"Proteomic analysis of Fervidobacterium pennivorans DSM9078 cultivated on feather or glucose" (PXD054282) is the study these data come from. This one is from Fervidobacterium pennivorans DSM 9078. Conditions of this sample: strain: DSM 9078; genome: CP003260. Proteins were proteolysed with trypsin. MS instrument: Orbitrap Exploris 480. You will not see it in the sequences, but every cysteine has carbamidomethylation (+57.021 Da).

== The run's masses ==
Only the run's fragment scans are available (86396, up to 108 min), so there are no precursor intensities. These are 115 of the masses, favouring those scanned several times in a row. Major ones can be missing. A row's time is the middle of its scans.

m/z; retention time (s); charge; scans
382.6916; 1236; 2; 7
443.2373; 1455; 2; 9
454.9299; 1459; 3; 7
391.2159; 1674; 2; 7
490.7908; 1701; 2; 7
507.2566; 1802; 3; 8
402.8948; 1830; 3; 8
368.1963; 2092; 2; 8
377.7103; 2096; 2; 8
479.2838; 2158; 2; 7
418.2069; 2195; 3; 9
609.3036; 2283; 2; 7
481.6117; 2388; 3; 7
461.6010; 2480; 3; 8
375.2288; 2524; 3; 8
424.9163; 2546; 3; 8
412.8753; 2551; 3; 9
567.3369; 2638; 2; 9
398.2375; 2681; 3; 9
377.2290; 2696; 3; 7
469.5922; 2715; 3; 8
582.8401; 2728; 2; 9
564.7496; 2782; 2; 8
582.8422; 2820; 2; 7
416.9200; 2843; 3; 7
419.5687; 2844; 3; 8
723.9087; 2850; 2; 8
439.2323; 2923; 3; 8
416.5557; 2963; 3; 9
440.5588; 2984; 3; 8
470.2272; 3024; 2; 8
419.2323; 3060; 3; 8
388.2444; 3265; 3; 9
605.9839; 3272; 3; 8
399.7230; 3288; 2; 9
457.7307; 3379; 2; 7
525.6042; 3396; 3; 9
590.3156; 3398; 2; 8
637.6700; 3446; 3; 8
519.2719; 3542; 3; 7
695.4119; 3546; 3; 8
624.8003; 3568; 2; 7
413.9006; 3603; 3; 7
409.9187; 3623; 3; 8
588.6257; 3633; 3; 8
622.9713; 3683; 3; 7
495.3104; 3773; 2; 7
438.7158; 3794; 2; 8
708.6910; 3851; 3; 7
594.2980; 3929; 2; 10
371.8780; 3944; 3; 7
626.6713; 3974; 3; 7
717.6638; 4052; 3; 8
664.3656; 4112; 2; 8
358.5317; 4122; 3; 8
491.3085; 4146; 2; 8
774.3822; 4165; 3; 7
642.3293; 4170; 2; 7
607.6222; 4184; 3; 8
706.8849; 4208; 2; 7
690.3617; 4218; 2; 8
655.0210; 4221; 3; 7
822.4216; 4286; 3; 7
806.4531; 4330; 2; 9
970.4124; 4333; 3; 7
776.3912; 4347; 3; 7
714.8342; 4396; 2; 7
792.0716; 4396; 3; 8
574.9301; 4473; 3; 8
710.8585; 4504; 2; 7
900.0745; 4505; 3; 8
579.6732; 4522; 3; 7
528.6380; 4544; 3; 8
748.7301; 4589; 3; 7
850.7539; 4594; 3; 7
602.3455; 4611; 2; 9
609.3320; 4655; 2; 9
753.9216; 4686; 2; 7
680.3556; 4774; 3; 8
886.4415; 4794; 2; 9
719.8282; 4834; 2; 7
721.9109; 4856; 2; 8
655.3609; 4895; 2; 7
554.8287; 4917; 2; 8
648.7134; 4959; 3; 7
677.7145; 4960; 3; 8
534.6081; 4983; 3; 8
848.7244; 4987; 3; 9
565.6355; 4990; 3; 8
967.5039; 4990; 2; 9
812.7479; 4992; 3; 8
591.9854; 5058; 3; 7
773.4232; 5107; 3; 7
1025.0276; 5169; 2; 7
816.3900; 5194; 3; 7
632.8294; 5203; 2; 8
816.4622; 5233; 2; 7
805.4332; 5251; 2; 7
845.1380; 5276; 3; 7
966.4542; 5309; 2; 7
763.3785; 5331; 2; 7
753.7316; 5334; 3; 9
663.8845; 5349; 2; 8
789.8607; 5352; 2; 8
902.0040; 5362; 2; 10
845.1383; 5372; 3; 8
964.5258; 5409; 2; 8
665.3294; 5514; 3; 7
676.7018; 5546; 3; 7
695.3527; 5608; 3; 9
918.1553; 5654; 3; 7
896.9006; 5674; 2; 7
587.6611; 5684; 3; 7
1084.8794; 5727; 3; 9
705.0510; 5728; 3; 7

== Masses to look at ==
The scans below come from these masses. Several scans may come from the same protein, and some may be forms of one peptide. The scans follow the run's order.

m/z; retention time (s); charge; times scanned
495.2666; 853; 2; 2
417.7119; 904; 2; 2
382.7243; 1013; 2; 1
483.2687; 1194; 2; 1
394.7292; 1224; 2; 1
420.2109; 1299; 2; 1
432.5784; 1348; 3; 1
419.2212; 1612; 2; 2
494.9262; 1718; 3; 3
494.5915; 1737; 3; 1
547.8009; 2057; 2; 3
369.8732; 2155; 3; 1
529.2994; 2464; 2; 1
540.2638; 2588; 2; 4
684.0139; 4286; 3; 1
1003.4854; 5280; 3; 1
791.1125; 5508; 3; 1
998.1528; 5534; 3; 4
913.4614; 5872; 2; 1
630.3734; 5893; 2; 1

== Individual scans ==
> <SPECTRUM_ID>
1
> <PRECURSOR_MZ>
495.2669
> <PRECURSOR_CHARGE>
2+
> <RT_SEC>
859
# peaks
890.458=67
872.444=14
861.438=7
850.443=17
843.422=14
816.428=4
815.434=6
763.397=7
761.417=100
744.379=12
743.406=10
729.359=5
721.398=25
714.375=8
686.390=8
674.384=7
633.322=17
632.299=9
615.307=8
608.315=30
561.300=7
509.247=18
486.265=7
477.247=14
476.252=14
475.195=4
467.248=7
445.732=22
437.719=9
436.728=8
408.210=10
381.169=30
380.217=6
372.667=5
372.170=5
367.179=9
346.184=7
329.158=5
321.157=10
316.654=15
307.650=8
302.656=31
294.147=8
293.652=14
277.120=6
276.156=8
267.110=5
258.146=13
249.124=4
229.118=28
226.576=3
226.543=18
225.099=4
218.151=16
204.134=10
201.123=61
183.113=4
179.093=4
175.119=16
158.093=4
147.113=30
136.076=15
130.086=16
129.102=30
Rank 1: VESIREEK (favoured) / VESLREEK (outside chance)
Protein: Nucleoid-associated protein Ferpe_1091 (Ferpe_1091, H9UCF3)
Explained peaks under the best match: 147.113 -> y1 | 276.156 -> y2 | 561.300 -> y4 | 674.384 -> y5 | 761.417 -> y6 | 890.458 -> y7 | 445.732 -> y7 2+ | 229.118 -> b2 | 714.375 -> b6 | 843.422 -> b7 | 129.102 -> y1-H2O | 130.086 -> y1-NH3 | 258.146 -> y2-H2O | 743.406 -> y6-H2O | 872.444 -> y7-H2O | 436.728 -> y7-H2O 2+ | 201.123 -> a2 | 486.265 -> p-H2O 2+
Probable second peptide in the scan: RNHSHEIVYNGR [z=3] - 175.119 -> y1 | 346.184 -> y3 | 408.210 -> b3 | 509.247 -> y4 | 608.315 -> y5 | 632.299 -> b5 | 721.398 -> y6 | 850.443 -> y7

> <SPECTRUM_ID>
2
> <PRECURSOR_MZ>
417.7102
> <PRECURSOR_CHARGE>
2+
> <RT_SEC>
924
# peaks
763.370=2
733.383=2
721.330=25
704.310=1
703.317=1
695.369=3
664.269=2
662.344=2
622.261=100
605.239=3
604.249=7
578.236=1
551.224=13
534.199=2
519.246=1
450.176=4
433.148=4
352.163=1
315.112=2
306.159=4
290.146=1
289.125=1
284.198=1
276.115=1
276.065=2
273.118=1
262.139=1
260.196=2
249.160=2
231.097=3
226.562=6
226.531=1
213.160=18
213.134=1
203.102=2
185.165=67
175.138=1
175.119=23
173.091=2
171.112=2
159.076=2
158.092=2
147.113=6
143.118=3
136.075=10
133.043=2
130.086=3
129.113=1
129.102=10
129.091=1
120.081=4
Rank 1: IVATCDR (secure)
Protein: Nucleoid-associated protein Ferpe_1091 (Ferpe_1091, H9UCF3)
Explained peaks: 175.119 -> y1 | 290.146 -> y2 | 450.176 -> y3 | 551.224 -> y4 | 276.115 -> y4 2+ | 622.261 -> y5 | 721.330 -> y6 | 213.160 -> b2 | 284.198 -> b3 | 158.092 -> y1-NH3 | 273.118 -> y2-NH3 | 433.148 -> y3-NH3 | 534.199 -> y4-NH3 | 604.249 -> y5-H2O | 605.239 -> y5-NH3 | 703.317 -> y6-H2O | 352.163 -> y6-H2O 2+ | 185.165 -> a2 | 143.118 -> internal VA-CO | 171.112 -> internal VA | 173.091 -> internal AT | 276.065 -> internal CD | 129.113 -> immonium R | 133.043 -> immonium C(cam)

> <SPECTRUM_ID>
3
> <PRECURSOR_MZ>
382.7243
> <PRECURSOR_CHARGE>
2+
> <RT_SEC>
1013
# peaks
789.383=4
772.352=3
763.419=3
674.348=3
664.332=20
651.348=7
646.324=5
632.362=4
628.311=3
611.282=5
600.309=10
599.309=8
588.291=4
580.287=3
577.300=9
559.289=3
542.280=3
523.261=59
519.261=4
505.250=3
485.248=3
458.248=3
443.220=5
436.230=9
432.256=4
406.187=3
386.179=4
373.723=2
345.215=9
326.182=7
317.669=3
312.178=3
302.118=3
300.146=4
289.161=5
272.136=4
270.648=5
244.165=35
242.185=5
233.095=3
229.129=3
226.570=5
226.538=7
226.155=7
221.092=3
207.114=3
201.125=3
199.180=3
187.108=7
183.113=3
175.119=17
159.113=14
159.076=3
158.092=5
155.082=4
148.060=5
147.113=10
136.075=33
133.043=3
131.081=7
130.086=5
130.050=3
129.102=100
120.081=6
Rank 1: LKSFGGR (probable)
Protein: Nucleoid-associated protein Ferpe_1091 (Ferpe_1091, H9UCF3)
Explained peaks: 175.119 -> y1 | 289.161 -> y3 | 436.230 -> y4 | 523.261 -> y5 | 326.182 -> y6 2+ | 242.185 -> b2 | 158.092 -> y1-NH3 | 272.136 -> y3-NH3 | 505.250 -> y5-H2O | 317.669 -> y6-NH3 2+ | 373.723 -> p-H2O 2+ | 120.081 -> immonium F

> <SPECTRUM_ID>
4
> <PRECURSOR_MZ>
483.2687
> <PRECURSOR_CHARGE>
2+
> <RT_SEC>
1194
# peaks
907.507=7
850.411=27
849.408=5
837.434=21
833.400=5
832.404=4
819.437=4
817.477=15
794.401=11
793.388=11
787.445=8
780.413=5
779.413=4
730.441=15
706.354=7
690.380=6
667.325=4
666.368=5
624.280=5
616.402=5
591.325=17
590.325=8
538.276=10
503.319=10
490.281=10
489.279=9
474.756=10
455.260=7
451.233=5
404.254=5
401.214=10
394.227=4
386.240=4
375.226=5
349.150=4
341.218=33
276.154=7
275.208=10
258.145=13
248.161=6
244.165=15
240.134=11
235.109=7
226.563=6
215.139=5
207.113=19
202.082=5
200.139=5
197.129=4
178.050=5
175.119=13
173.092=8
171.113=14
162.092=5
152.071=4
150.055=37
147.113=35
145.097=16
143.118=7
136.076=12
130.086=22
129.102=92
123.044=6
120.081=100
Rank 1: KGIEYVEK (secure)
Protein: Glycosyltransferase (Ferpe_1942, H9UEP8)
Explained peaks: 147.113 -> y1 | 276.154 -> y2 | 375.226 -> y3 | 538.276 -> y4 | 667.325 -> y5 | 780.413 -> y6 | 837.434 -> y7 | 591.325 -> b5 | 690.380 -> b6 | 819.437 -> b7 | 129.102 -> y1-H2O | 130.086 -> y1-NH3 | 258.145 -> y2-H2O | 401.214 -> b7-H2O 2+ | 474.756 -> p-NH3 2+ | 136.076 -> immonium Y

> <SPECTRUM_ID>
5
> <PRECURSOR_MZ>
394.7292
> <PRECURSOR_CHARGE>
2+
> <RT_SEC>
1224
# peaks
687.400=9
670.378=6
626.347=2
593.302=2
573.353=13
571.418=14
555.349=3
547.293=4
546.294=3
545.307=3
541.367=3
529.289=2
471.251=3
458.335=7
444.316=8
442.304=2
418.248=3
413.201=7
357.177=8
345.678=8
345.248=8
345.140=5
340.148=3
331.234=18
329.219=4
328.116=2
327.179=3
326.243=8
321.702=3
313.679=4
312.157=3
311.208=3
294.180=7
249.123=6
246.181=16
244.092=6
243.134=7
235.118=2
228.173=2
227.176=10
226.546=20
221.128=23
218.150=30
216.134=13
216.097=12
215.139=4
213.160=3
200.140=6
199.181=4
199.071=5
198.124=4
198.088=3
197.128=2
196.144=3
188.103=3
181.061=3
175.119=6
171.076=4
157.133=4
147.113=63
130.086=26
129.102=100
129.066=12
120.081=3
Rank 1: TNEIIAK (secure)
Protein: Nucleoid-associated protein Ferpe_1091 (Ferpe_1091, H9UCF3)
Explained peaks: 147.113 -> y1 | 218.150 -> y2 | 331.234 -> y3 | 444.316 -> y4 | 573.353 -> y5 | 687.400 -> y6 | 216.097 -> b2 | 345.140 -> b3 | 129.102 -> y1-H2O | 130.086 -> y1-NH3 | 200.140 -> y2-H2O | 555.349 -> y5-H2O | 670.378 -> y6-NH3 | 198.088 -> b2-H2O | 199.071 -> b2-NH3 | 328.116 -> b3-NH3 | 188.103 -> a2 | 357.177 -> internal NEI
Probable second peptide in the scan: SKIIVVK [z=2] - 216.134 -> b2 | 246.181 -> y2 | 329.219 -> b3 | 345.248 -> y3 | 442.304 -> b4 | 458.335 -> y4 | 541.367 -> b5 | 571.418 -> y5

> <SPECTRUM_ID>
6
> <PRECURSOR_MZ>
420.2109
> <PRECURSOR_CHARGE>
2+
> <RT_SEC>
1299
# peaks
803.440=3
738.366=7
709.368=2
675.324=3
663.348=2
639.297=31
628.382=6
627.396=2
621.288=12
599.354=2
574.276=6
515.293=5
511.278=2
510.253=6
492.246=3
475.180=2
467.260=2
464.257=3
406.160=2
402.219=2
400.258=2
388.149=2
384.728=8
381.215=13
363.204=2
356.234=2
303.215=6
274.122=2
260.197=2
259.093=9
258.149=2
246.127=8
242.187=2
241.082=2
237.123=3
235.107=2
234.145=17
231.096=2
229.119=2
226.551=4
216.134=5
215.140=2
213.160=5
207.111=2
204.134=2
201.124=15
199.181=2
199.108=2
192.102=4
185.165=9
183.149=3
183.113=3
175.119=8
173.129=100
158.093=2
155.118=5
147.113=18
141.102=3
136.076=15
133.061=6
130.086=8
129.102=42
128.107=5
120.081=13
Rank 1: TVEEFSK (secure)
Protein: Glycosyltransferase (Ferpe_1942, H9UEP8)
Explained peaks: 147.113 -> y1 | 234.145 -> y2 | 381.215 -> y3 | 510.253 -> y4 | 639.297 -> y5 | 738.366 -> y6 | 201.124 -> b2 | 129.102 -> y1-H2O | 130.086 -> y1-NH3 | 216.134 -> y2-H2O | 363.204 -> y3-H2O | 492.246 -> y4-H2O | 621.288 -> y5-H2O | 183.113 -> b2-H2O | 173.129 -> a2 | 207.111 -> internal FS-CO | 229.119 -> internal VE | 231.096 -> internal EE-CO | 235.107 -> internal FS | 241.082 -> internal EE-H2O | 259.093 -> internal EE | 388.149 -> internal EEF-H2O | 406.160 -> internal EEF | 120.081 -> immonium F

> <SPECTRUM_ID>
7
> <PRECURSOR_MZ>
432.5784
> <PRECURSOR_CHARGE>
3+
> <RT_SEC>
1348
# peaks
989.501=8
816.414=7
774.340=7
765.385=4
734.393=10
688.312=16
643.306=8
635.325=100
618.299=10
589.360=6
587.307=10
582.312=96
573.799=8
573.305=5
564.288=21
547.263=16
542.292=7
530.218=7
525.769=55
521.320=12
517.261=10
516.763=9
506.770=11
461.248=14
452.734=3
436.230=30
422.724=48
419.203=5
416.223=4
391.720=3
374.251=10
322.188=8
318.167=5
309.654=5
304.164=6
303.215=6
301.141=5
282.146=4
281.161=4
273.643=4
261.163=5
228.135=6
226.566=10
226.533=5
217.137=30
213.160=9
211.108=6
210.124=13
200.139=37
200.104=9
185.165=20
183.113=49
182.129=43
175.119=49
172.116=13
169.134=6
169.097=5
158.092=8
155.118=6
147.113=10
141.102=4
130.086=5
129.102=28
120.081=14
Rank 1: IVAPVKPEGEEK (favoured)
Protein: Glycosyltransferase (Ferpe_1942, H9UEP8), if the peptide is right
Explained peaks: 147.113 -> y1 | 688.312 -> y6 | 816.414 -> y7 | 506.770 -> y9 2+ | 542.292 -> y10 2+ | 213.160 -> b2 | 129.102 -> y1-H2O | 130.086 -> y1-NH3 | 185.165 -> a2

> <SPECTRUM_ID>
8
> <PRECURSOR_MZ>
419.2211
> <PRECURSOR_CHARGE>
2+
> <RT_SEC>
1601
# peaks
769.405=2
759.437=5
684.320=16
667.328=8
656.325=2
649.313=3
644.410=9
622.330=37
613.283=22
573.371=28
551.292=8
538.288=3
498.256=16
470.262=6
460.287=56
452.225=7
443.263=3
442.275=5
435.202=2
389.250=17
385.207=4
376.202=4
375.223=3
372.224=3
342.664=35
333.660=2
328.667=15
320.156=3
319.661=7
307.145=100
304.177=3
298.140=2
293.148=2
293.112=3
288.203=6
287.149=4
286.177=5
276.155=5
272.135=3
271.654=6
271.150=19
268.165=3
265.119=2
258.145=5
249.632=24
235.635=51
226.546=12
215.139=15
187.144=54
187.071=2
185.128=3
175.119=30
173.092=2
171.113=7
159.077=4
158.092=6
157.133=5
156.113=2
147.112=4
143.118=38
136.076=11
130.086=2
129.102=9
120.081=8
Relative to scan 4, this peptide measures about 128.10 Da lighter. Shared peaks include that scan's y1, y2, y3, y4 and y5.
Rank 1: GIEYVEK (probable)
Protein: Glycosyltransferase (Ferpe_1942, H9UEP8)
Explained peaks: 147.112 -> y1 | 276.155 -> y2 | 375.223 -> y3 | 538.288 -> y4 | 667.328 -> y5 | 171.113 -> b2 | 129.102 -> y1-H2O | 130.086 -> y1-NH3 | 258.145 -> y2-H2O | 649.313 -> y5-H2O | 143.118 -> a2 | 136.076 -> immonium Y

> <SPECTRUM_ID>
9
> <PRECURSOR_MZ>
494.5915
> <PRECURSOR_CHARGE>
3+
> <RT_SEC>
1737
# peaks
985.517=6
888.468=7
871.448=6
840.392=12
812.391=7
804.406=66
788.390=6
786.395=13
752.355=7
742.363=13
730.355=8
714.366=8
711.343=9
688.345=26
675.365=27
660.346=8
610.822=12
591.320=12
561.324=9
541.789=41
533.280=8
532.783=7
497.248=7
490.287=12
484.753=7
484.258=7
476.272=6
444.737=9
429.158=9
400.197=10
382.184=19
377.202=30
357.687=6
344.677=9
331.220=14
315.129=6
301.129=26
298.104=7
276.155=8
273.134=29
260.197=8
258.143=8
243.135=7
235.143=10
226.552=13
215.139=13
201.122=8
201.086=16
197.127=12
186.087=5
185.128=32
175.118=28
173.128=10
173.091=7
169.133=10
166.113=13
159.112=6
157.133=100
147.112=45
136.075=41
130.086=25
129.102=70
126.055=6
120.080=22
Rank 1: HYVPPPFTPDRR (secure)
Protein: Glycosyltransferase (Ferpe_1942, H9UEP8)
Explained peaks: 175.118 -> y1 | 331.220 -> y2 | 166.113 -> y2 2+ | 888.468 -> y7 | 444.737 -> y7 2+ | 985.517 -> y8 | 541.789 -> y9 2+ | 591.320 -> y10 2+ | 301.129 -> b2 | 400.197 -> b3 | 497.248 -> b4 | 871.448 -> y7-NH3 | 484.258 -> y8-H2O 2+ | 484.753 -> y8-NH3 2+ | 532.783 -> y9-H2O 2+ | 533.280 -> y9-NH3 2+ | 382.184 -> b3-H2O | 273.134 -> a2 | 120.080 -> immonium F | 136.075 -> immonium Y

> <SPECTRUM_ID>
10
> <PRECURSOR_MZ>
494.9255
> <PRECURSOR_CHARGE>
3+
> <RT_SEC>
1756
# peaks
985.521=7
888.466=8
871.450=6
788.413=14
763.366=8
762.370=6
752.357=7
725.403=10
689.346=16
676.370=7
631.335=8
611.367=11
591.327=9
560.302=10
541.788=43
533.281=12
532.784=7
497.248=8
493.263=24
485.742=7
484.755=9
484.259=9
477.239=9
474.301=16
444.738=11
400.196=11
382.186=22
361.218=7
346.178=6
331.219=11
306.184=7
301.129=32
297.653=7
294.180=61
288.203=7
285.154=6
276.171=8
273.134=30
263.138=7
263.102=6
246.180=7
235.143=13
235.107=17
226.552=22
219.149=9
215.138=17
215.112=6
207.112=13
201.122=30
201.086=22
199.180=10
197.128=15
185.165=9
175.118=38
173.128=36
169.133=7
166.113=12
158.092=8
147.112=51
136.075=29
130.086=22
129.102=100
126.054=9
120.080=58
Rank 1: HYVPPPFTPDRR with an M+1 precursor (secure)
Protein: Glycosyltransferase (Ferpe_1942, H9UEP8)
Explained peaks: 175.118 -> y1 | 331.219 -> y2 | 166.113 -> y2 2+ | 888.466 -> y7 | 444.738 -> y7 2+ | 985.521 -> y8 | 493.263 -> y8 2+ | 541.788 -> y9 2+ | 591.327 -> y10 2+ | 301.129 -> b2 | 400.196 -> b3 | 497.248 -> b4 | 297.653 -> b5 2+ | 346.178 -> b6 2+ | 158.092 -> y1-NH3 | 215.112 -> y3-NH3 2+ | 484.259 -> y8-H2O 2+ | 532.784 -> y9-H2O 2+ | 533.281 -> y9-NH3 2+ | 382.186 -> b3-H2O | 273.134 -> a2 | 294.180 -> internal VPP | 120.080 -> immonium F | 136.075 -> immonium Y

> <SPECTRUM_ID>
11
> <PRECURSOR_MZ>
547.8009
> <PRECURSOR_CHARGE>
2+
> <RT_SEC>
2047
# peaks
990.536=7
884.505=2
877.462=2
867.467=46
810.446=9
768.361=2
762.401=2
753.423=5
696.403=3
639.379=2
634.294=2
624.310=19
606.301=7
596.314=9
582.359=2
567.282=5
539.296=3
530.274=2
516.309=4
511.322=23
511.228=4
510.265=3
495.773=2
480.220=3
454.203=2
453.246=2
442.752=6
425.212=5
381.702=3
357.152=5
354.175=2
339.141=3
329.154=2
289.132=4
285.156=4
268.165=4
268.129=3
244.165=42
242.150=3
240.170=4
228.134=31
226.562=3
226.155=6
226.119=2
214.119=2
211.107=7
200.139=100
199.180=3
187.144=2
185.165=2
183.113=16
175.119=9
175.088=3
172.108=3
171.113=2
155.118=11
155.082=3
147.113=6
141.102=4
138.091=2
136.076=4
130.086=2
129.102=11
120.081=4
Rank 1: NLGGGGGAPGIPK (secure)
Protein: Nucleoid-associated protein Ferpe_1091 (Ferpe_1091, H9UCF3)
Explained peaks: 147.113 -> y1 | 244.165 -> y2 | 511.322 -> y5 | 582.359 -> y6 | 639.379 -> y7 | 696.403 -> y8 | 753.423 -> y9 | 810.446 -> y10 | 867.467 -> y11 | 228.134 -> b2 | 285.156 -> b3 | 129.102 -> y1-H2O | 130.086 -> y1-NH3 | 226.155 -> y2-H2O | 211.107 -> b2-NH3 | 268.129 -> b3-NH3 | 200.139 -> a2 | 155.082 -> internal PG | 171.113 -> internal LG | 226.119 -> internal GAP | 268.165 -> internal PGI

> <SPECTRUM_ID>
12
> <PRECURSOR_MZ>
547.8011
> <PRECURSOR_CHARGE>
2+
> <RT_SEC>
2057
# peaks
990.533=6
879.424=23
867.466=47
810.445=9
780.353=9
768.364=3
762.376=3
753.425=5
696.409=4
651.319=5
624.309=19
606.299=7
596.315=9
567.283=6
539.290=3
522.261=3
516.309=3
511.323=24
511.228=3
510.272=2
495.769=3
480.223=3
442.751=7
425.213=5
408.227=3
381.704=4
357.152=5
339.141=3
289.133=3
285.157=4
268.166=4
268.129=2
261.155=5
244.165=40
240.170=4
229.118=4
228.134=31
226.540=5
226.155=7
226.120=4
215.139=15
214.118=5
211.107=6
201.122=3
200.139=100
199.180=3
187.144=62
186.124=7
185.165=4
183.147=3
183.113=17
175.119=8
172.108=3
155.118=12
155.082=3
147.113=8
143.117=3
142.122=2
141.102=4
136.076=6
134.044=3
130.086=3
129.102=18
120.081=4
The same precursor as scan 11 and at about the same time. Shared peaks include scan 11's b3, y1, y2, y5, y8, y9, y10 and y11.
Rank 1: NLGGGGGAPGIPK (secure)
Protein: Nucleoid-associated protein Ferpe_1091 (Ferpe_1091, H9UCF3)
Explained peaks: 147.113 -> y1 | 244.165 -> y2 | 511.323 -> y5 | 696.409 -> y8 | 753.425 -> y9 | 810.445 -> y10 | 867.466 -> y11 | 228.134 -> b2 | 285.157 -> b3 | 129.102 -> y1-H2O | 130.086 -> y1-NH3 | 226.155 -> y2-H2O | 211.107 -> b2-NH3 | 268.129 -> b3-NH3 | 200.139 -> a2 | 539.290 -> p-NH3 2+ | 155.082 -> internal PG | 226.120 -> internal GAP | 268.166 -> internal PGI

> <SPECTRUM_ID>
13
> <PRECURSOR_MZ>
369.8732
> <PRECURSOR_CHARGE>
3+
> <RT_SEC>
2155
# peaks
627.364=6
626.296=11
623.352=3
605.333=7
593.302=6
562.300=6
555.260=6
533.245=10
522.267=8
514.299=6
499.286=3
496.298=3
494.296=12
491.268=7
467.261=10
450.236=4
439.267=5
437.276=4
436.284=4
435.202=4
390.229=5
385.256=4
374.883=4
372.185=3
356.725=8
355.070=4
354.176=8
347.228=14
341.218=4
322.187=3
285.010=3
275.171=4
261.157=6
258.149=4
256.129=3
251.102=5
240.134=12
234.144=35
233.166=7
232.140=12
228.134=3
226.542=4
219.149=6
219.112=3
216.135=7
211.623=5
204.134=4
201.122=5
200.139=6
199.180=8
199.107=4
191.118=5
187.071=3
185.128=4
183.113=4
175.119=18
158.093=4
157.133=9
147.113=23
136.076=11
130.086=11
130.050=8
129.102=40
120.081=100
Rank 1: EKNLEFLSK (secure)
Protein: Glycosyltransferase (Ferpe_1942, H9UEP8)
Explained peaks: 147.113 -> y1 | 234.144 -> y2 | 347.228 -> y3 | 494.296 -> y4 | 372.185 -> b3 | 129.102 -> y1-H2O | 130.086 -> y1-NH3 | 216.135 -> y2-H2O | 605.333 -> y5-H2O | 240.134 -> b2-H2O | 354.176 -> b3-H2O | 467.261 -> b4-H2O | 183.113 -> internal LS-H2O | 200.139 -> internal NL-CO | 201.122 -> internal LS | 228.134 -> internal NL | 233.166 -> internal FL-CO | 261.157 -> internal FL | 120.081 -> immonium F

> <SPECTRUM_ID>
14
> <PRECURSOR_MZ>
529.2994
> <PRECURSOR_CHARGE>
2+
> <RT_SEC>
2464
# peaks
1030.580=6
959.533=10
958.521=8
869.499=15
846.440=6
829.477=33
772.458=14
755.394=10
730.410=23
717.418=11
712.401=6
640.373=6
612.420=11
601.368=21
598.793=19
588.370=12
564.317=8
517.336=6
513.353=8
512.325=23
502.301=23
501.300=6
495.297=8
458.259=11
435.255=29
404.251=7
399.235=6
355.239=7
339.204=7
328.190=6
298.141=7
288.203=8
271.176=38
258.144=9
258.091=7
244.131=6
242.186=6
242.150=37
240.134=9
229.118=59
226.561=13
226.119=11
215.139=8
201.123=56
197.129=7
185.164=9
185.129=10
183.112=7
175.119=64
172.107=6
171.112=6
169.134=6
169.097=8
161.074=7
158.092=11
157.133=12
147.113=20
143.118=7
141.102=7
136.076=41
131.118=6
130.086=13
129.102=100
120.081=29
Rank 1: VEVEVGGGALK (secure)
Protein: Nucleoid-associated protein Ferpe_1091 (Ferpe_1091, H9UCF3)
Explained peaks: 147.113 -> y1 | 502.301 -> y6 | 601.368 -> y7 | 730.410 -> y8 | 829.477 -> y9 | 958.521 -> y10 | 229.118 -> b2 | 328.190 -> b3 | 129.102 -> y1-H2O | 130.086 -> y1-NH3 | 242.186 -> y2-H2O | 712.401 -> y8-H2O | 201.123 -> a2 | 242.150 -> internal GAL

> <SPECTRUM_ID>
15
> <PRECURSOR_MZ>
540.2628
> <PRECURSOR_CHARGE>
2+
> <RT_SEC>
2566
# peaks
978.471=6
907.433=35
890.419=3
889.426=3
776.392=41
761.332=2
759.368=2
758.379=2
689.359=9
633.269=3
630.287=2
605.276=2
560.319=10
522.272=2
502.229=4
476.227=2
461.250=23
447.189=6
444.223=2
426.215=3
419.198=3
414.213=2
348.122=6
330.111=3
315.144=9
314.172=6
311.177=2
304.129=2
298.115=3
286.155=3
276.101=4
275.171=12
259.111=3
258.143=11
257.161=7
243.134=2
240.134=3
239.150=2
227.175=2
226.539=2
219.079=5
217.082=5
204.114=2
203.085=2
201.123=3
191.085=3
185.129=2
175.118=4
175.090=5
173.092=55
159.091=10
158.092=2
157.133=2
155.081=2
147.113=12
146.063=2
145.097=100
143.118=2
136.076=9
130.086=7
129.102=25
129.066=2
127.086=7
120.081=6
Rank 1: TAMSEVWQK (secure)
Protein: Nucleoid-associated protein Ferpe_1091 (Ferpe_1091, H9UCF3)
Explained peaks: 147.113 -> y1 | 275.171 -> y2 | 461.250 -> y3 | 560.319 -> y4 | 689.359 -> y5 | 776.392 -> y6 | 907.433 -> y7 | 978.471 -> y8 | 173.092 -> b2 | 304.129 -> b3 | 129.102 -> y1-H2O | 130.086 -> y1-NH3 | 257.161 -> y2-H2O | 258.143 -> y2-NH3 | 444.223 -> y3-NH3 | 758.379 -> y6-H2O | 759.368 -> y6-NH3 | 889.426 -> y7-H2O | 155.081 -> b2-H2O | 145.097 -> a2 | 175.090 -> internal AM-CO | 191.085 -> internal MS-CO | 203.085 -> internal AM | 217.082 -> internal SE | 219.079 -> internal MS | 286.155 -> internal VW | 315.144 -> internal WQ | 330.111 -> internal MSE-H2O | 348.122 -> internal MSE | 414.213 -> internal VWQ | 447.189 -> internal MSEV | 502.229 -> internal SEVW | 159.091 -> immonium W

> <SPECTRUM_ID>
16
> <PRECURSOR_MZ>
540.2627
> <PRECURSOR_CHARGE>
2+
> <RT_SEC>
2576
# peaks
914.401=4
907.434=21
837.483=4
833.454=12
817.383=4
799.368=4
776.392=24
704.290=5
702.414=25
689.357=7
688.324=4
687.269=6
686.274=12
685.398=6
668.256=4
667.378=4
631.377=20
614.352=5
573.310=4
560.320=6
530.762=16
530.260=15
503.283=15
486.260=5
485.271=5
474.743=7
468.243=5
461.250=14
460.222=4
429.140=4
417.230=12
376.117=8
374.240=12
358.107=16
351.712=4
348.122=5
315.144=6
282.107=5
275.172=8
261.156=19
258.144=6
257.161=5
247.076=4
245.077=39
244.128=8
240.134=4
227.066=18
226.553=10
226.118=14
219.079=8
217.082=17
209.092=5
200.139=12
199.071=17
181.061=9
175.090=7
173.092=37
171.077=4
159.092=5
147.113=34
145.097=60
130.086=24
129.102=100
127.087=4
The same precursor as scan 15 and at about the same time. Recurring here: scan 15's b2, y1, y2, y3, y4, y5, y6 and y7.
Rank 1: TAMSEVWQK (secure)
Protein: Nucleoid-associated protein Ferpe_1091 (Ferpe_1091, H9UCF3)
Explained peaks: 147.113 -> y1 | 275.172 -> y2 | 461.250 -> y3 | 560.320 -> y4 | 689.357 -> y5 | 776.392 -> y6 | 907.434 -> y7 | 173.092 -> b2 | 129.102 -> y1-H2O | 130.086 -> y1-NH3 | 257.161 -> y2-H2O | 258.144 -> y2-NH3 | 145.097 -> a2 | 348.122 -> internal MSE | 159.092 -> immonium W

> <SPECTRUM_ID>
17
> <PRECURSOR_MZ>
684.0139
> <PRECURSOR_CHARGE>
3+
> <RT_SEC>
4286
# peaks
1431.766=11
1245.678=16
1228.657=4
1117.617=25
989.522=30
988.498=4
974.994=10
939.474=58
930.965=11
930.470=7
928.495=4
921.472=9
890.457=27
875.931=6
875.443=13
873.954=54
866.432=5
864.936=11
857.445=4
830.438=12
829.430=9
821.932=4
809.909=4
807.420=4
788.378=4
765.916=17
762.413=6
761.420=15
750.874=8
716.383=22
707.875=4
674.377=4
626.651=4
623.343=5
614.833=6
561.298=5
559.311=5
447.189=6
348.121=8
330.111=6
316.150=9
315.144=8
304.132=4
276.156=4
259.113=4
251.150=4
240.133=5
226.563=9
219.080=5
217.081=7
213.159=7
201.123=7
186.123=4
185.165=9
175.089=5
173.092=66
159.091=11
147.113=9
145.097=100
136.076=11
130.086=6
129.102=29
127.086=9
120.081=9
Against scan 15, the neutral mass is about 970.51 Da heavier. Shared peaks include that scan's b2, b3 and y1. Shifted by that mass: that scan's y2 to 1245.678 (y10 here), y3 to 1431.766 (y11 here).
Rank 1: TAMSEVWQKVESIREEK (secure)
Protein: Nucleoid-associated protein Ferpe_1091 (Ferpe_1091, H9UCF3)
Explained peaks: 147.113 -> y1 | 276.156 -> y2 | 561.298 -> y4 | 674.377 -> y5 | 761.420 -> y6 | 890.457 -> y7 | 989.522 -> y8 | 1117.617 -> y9 | 559.311 -> y9 2+ | 1245.678 -> y10 | 623.343 -> y10 2+ | 1431.766 -> y11 | 716.383 -> y11 2+ | 765.916 -> y12 2+ | 830.438 -> y13 2+ | 873.954 -> y14 2+ | 939.474 -> y15 2+ | 626.651 -> y15 3+ | 974.994 -> y16 2+ | 173.092 -> b2 | 304.132 -> b3 | 129.102 -> y1-H2O | 130.086 -> y1-NH3 | 1228.657 -> y10-NH3 | 614.833 -> y10-NH3 2+ | 707.875 -> y11-NH3 2+ | 821.932 -> y13-NH3 2+ | 930.470 -> y15-H2O 2+ | 930.965 -> y15-NH3 2+ | 145.097 -> a2 | 201.123 -> internal SI | 217.081 -> internal SE | 219.080 -> internal MS | 315.144 -> internal WQ | 316.150 -> internal SEV | 330.111 -> internal MSE-H2O | 348.121 -> internal MSE | 447.189 -> internal MSEV | 159.091 -> immonium W

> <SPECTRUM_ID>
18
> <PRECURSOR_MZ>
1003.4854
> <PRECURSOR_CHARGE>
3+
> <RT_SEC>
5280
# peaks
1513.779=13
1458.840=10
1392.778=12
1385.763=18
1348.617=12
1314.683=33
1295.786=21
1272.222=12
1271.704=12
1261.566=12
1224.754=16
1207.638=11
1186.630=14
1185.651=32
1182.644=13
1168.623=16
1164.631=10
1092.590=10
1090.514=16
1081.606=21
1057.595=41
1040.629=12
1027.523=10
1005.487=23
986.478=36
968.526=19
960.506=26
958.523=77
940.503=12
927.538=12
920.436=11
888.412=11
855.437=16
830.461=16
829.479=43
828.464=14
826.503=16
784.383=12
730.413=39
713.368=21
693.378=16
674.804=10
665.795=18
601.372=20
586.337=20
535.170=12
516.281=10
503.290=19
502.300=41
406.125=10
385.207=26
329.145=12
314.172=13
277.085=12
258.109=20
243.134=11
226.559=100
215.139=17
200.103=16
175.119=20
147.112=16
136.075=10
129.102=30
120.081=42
Relative to scan 14, this peptide measures about 1950.85 Da heavier. The peaks in common include scan 14's y1, y6, y7, y8, y9 and y10.
Rank 1: M(ox)EEELKNLEESFAQEQVEVEVGGGALK (secure)
Protein: Nucleoid-associated protein Ferpe_1091 (Ferpe_1091, H9UCF3)
Explained peaks: 147.112 -> y1 | 502.300 -> y6 | 601.372 -> y7 | 730.413 -> y8 | 829.479 -> y9 | 958.523 -> y10 | 1057.595 -> y11 | 1185.651 -> y12 | 1314.683 -> y13 | 1513.779 -> y15 | 277.085 -> b2 | 406.125 -> b3 | 535.170 -> b4 | 1261.566 -> b10 | 1348.617 -> b11 | 674.804 -> b11 2+ | 129.102 -> y1-H2O | 940.503 -> y10-H2O | 1168.623 -> y12-NH3 | 713.368 -> y14-NH3 2+ | 665.795 -> b11-H2O 2+ | 200.103 -> internal AQ | 215.139 -> internal EL-CO | 243.134 -> internal EL | 258.109 -> internal QE | 329.145 -> internal AQE | 385.207 -> internal VEVG | 120.081 -> immonium F

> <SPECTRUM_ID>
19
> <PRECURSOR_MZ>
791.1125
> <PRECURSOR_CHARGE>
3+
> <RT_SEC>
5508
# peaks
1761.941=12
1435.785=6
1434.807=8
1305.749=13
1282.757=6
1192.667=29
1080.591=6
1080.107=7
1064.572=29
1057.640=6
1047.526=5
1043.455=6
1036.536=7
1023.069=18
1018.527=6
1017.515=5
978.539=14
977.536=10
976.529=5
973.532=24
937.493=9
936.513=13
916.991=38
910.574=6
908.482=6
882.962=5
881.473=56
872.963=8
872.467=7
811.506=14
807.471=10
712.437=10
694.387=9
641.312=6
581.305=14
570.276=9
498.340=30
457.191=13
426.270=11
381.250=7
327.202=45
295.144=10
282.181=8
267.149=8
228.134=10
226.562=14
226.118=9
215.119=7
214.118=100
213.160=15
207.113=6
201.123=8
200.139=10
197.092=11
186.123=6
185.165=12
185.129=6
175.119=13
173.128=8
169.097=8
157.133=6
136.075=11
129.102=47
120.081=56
Rank 1: VNIVIAPTEEIKQELISYGVR (secure)
Protein: Glycosyltransferase (Ferpe_1942, H9UEP8)
Explained peaks: 175.119 -> y1 | 581.305 -> y5 | 694.387 -> y6 | 807.471 -> y7 | 936.513 -> y8 | 1064.572 -> y9 | 1192.667 -> y10 | 1305.749 -> y11 | 1761.941 -> y15 | 881.473 -> y15 2+ | 916.991 -> y16 2+ | 973.532 -> y17 2+ | 1023.069 -> y18 2+ | 214.118 -> b2 | 327.202 -> b3 | 426.270 -> b4 | 872.467 -> y15-H2O 2+ | 872.963 -> y15-NH3 2+ | 908.482 -> y16-NH3 2+ | 197.092 -> b2-NH3 | 186.123 -> a2 | 157.133 -> internal IA-CO | 169.097 -> internal AP | 173.128 -> internal IS-CO | 185.129 -> internal IA | 185.165 -> internal IV-CO | 200.139 -> internal NI-CO | 201.123 -> internal IS | 213.160 -> internal IV | 228.134 -> internal NI | 282.181 -> internal IAP | 381.250 -> internal VIAP | 457.191 -> internal PTEE | 570.276 -> internal PTEEI | 136.075 -> immonium Y

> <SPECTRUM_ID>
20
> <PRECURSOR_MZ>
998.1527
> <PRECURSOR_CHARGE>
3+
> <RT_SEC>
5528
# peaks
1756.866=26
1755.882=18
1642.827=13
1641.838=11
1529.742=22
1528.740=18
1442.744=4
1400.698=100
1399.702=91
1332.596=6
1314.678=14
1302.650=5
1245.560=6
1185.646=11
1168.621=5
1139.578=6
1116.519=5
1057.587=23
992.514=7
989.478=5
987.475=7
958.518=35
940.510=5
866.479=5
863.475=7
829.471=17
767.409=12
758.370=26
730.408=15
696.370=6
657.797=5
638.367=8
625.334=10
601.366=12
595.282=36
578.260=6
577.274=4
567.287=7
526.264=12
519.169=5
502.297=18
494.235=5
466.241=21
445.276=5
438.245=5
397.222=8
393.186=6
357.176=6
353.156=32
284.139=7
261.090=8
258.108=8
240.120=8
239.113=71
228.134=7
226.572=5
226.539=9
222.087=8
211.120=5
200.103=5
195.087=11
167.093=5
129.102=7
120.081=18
Relative to scan 18, the neutral mass is about 16.00 Da lighter. The peaks in common include that scan's y6, y7, y8, y9, y10, y11, y12 and y13. Moved by the same mass: that scan's b2 to 261.090, b4 to 519.169, b10 to 1245.560, b11 to 1332.596.
Rank 1: MEEELKNLEESFAQEQVEVEVGGGALK (secure)
Protein: Nucleoid-associated protein Ferpe_1091 (Ferpe_1091, H9UCF3)
Explained peaks: 445.276 -> y5 | 502.297 -> y6 | 601.366 -> y7 | 730.408 -> y8 | 829.471 -> y9 | 958.518 -> y10 | 1057.587 -> y11 | 1185.646 -> y12 | 1314.678 -> y13 | 1442.744 -> y14 | 261.090 -> b2 | 519.169 -> b4 | 987.475 -> b8 | 1116.519 -> b9 | 1245.560 -> b10 | 1332.596 -> b11 | 129.102 -> y1-H2O | 940.510 -> y10-H2O | 1168.621 -> y12-NH3 | 1642.827 -> y16-H2O | 657.797 -> b11-H2O 2+ | 357.176 -> internal NLE | 120.081 -> immonium F

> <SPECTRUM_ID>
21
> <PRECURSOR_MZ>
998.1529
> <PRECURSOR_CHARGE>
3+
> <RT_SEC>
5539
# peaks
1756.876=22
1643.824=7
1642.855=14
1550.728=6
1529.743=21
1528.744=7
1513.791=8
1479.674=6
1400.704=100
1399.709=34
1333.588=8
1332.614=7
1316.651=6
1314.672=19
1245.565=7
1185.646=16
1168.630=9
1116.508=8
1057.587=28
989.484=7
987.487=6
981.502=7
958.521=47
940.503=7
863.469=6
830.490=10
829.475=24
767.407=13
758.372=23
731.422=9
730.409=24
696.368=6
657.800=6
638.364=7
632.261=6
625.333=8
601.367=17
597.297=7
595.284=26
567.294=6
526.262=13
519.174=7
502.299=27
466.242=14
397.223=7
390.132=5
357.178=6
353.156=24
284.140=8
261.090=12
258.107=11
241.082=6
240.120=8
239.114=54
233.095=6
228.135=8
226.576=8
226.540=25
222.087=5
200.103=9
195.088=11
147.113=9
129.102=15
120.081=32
The same precursor as scan 20 and at about the same time. Shared peaks include scan 20's y6, y7, y8, y9, y10, y11, y12 and y13.
Rank 1: MEEELKNLEESFAQEQVEVEVGGGALK (secure)
Protein: Nucleoid-associated protein Ferpe_1091 (Ferpe_1091, H9UCF3)
Explained peaks: 147.113 -> y1 | 502.299 -> y6 | 601.367 -> y7 | 730.409 -> y8 | 829.475 -> y9 | 958.521 -> y10 | 1057.587 -> y11 | 1185.646 -> y12 | 1314.672 -> y13 | 1513.791 -> y15 | 261.090 -> b2 | 390.132 -> b3 | 519.174 -> b4 | 632.261 -> b5 | 987.487 -> b8 | 1116.508 -> b9 | 1245.565 -> b10 | 1332.614 -> b11 | 1479.674 -> b12 | 1550.728 -> b13 | 129.102 -> y1-H2O | 940.503 -> y10-H2O | 1168.630 -> y12-NH3 | 1642.855 -> y16-H2O | 1643.824 -> y16-NH3 | 657.800 -> b11-H2O 2+ | 233.095 -> a2 | 357.178 -> internal NLE | 120.081 -> immonium F

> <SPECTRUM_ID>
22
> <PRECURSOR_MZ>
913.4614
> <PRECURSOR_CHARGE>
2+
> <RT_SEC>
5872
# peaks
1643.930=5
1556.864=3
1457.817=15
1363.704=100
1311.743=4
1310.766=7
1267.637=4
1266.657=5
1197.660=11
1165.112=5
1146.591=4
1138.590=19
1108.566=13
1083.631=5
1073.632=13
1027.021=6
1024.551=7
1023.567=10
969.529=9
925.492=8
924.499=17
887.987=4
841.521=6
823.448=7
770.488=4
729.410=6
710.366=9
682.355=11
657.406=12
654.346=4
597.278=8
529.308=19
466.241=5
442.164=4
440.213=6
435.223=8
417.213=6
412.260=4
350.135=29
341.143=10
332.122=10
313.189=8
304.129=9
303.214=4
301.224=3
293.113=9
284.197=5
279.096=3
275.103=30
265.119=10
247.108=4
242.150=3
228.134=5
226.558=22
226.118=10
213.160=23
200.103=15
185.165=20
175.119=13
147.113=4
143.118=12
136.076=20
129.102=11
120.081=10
Rank 1: EYGIPQDVTLLMYAGR (secure)
Protein: Glycosyltransferase (Ferpe_1942, H9UEP8)
Explained peaks: 175.119 -> y1 | 466.241 -> y4 | 597.278 -> y5 | 710.366 -> y6 | 823.448 -> y7 | 924.499 -> y8 | 1023.567 -> y9 | 1138.590 -> y10 | 1266.657 -> y11 | 1363.704 -> y12 | 682.355 -> y12 2+ | 293.113 -> b2 | 350.135 -> b3 | 275.103 -> b2-H2O | 332.122 -> b3-H2O | 265.119 -> a2 | 226.118 -> internal PQ | 440.213 -> internal PQDV | 654.346 -> internal PQDVTL | 136.076 -> immonium Y
Probable second peptide in the scan: VLAQIYDYMSVFLNNQAIKPEKR [z=3] - 213.160 -> b2 | 284.197 -> b3 | 303.214 -> y2 | 529.308 -> y4 | 657.406 -> y5 | 770.488 -> y6 | 841.521 -> y7 | 1083.631 -> y9 | 1457.817 -> y12 | 1643.930 -> y14

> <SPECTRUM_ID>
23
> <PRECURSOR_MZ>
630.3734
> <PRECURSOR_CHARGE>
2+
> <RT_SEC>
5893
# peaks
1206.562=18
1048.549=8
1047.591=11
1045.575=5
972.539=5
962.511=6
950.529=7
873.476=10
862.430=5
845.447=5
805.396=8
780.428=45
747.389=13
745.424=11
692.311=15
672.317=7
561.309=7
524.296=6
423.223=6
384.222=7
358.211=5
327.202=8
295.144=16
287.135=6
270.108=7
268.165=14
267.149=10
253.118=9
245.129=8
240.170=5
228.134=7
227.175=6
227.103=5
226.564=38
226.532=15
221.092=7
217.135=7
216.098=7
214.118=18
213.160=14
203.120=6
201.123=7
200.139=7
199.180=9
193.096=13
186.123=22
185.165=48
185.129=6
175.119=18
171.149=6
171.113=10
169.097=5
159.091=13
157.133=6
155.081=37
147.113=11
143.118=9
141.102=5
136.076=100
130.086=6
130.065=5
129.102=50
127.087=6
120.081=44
Rank 1: LVPGIPFLFEK (secure)
Protein: Glycosyltransferase (Ferpe_1942, H9UEP8)
Explained peaks: 147.113 -> y1 | 423.223 -> y3 | 780.428 -> y6 | 950.529 -> y8 | 1047.591 -> y9 | 524.296 -> y9 2+ | 213.160 -> b2 | 129.102 -> y1-H2O | 130.086 -> y1-NH3 | 185.165 -> a2 | 268.165 -> internal PGI | 358.211 -> internal IPF | 120.081 -> immonium F

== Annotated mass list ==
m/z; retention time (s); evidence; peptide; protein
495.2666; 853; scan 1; VESIREEK (I or L uncertain); Nucleoid-associated protein Ferpe_1091 (H9UCF3)
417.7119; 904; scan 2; IVATCDR; Nucleoid-associated protein Ferpe_1091 (H9UCF3)
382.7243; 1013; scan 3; LKSFGGR; Nucleoid-associated protein Ferpe_1091 (H9UCF3)
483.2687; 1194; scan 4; KGIEYVEK; Glycosyltransferase (H9UEP8)
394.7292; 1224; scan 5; TNEIIAK; Nucleoid-associated protein Ferpe_1091 (H9UCF3)
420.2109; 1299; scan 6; TVEEFSK; Glycosyltransferase (H9UEP8)
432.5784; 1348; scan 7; IVAPVKPEGEEK (uncertain); Glycosyltransferase (H9UEP8), if the peptide is right
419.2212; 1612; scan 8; GIEYVEK; Glycosyltransferase (H9UEP8)
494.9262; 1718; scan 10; HYVPPPFTPDRR with an M+1 precursor; Glycosyltransferase (H9UEP8)
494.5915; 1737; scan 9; HYVPPPFTPDRR; Glycosyltransferase (H9UEP8)
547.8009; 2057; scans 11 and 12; NLGGGGGAPGIPK; Nucleoid-associated protein Ferpe_1091 (H9UCF3)
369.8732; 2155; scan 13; EKNLEFLSK; Glycosyltransferase (H9UEP8)
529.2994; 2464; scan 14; VEVEVGGGALK; Nucleoid-associated protein Ferpe_1091 (H9UCF3)
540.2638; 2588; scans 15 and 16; TAMSEVWQK; Nucleoid-associated protein Ferpe_1091 (H9UCF3)
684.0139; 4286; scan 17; TAMSEVWQKVESIREEK; Nucleoid-associated protein Ferpe_1091 (H9UCF3)
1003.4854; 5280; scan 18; M(ox)EEELKNLEESFAQEQVEVEVGGGALK; Nucleoid-associated protein Ferpe_1091 (H9UCF3)
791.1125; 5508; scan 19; VNIVIAPTEEIKQELISYGVR; Glycosyltransferase (H9UEP8)
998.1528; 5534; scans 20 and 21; MEEELKNLEESFAQEQVEVEVGGGALK; Nucleoid-associated protein Ferpe_1091 (H9UCF3)
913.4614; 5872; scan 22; EYGIPQDVTLLMYAGR; Glycosyltransferase (H9UEP8)
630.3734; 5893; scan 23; LVPGIPFLFEK; Glycosyltransferase (H9UEP8)

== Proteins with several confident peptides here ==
- Scans 1, 2, 3, 5, 11, 12, 14, 15, 16, 17, 18, 20 and 21: 9 peptides of Nucleoid-associated protein Ferpe_1091 (Ferpe_1091, H9UCF3). These scans cover residues 4-23, 35-68 and 92-115 of its 120 residues.
- Scans 4, 6, 8, 9, 10, 13, 19, 22 and 23: 8 peptides of Glycosyltransferase (Ferpe_1942, H9UEP8). These scans cover residues 51-61, 121-139, 145-165, 191-206, 210-218 and 346-353 of its 405 residues. Scan 7 may belong here too.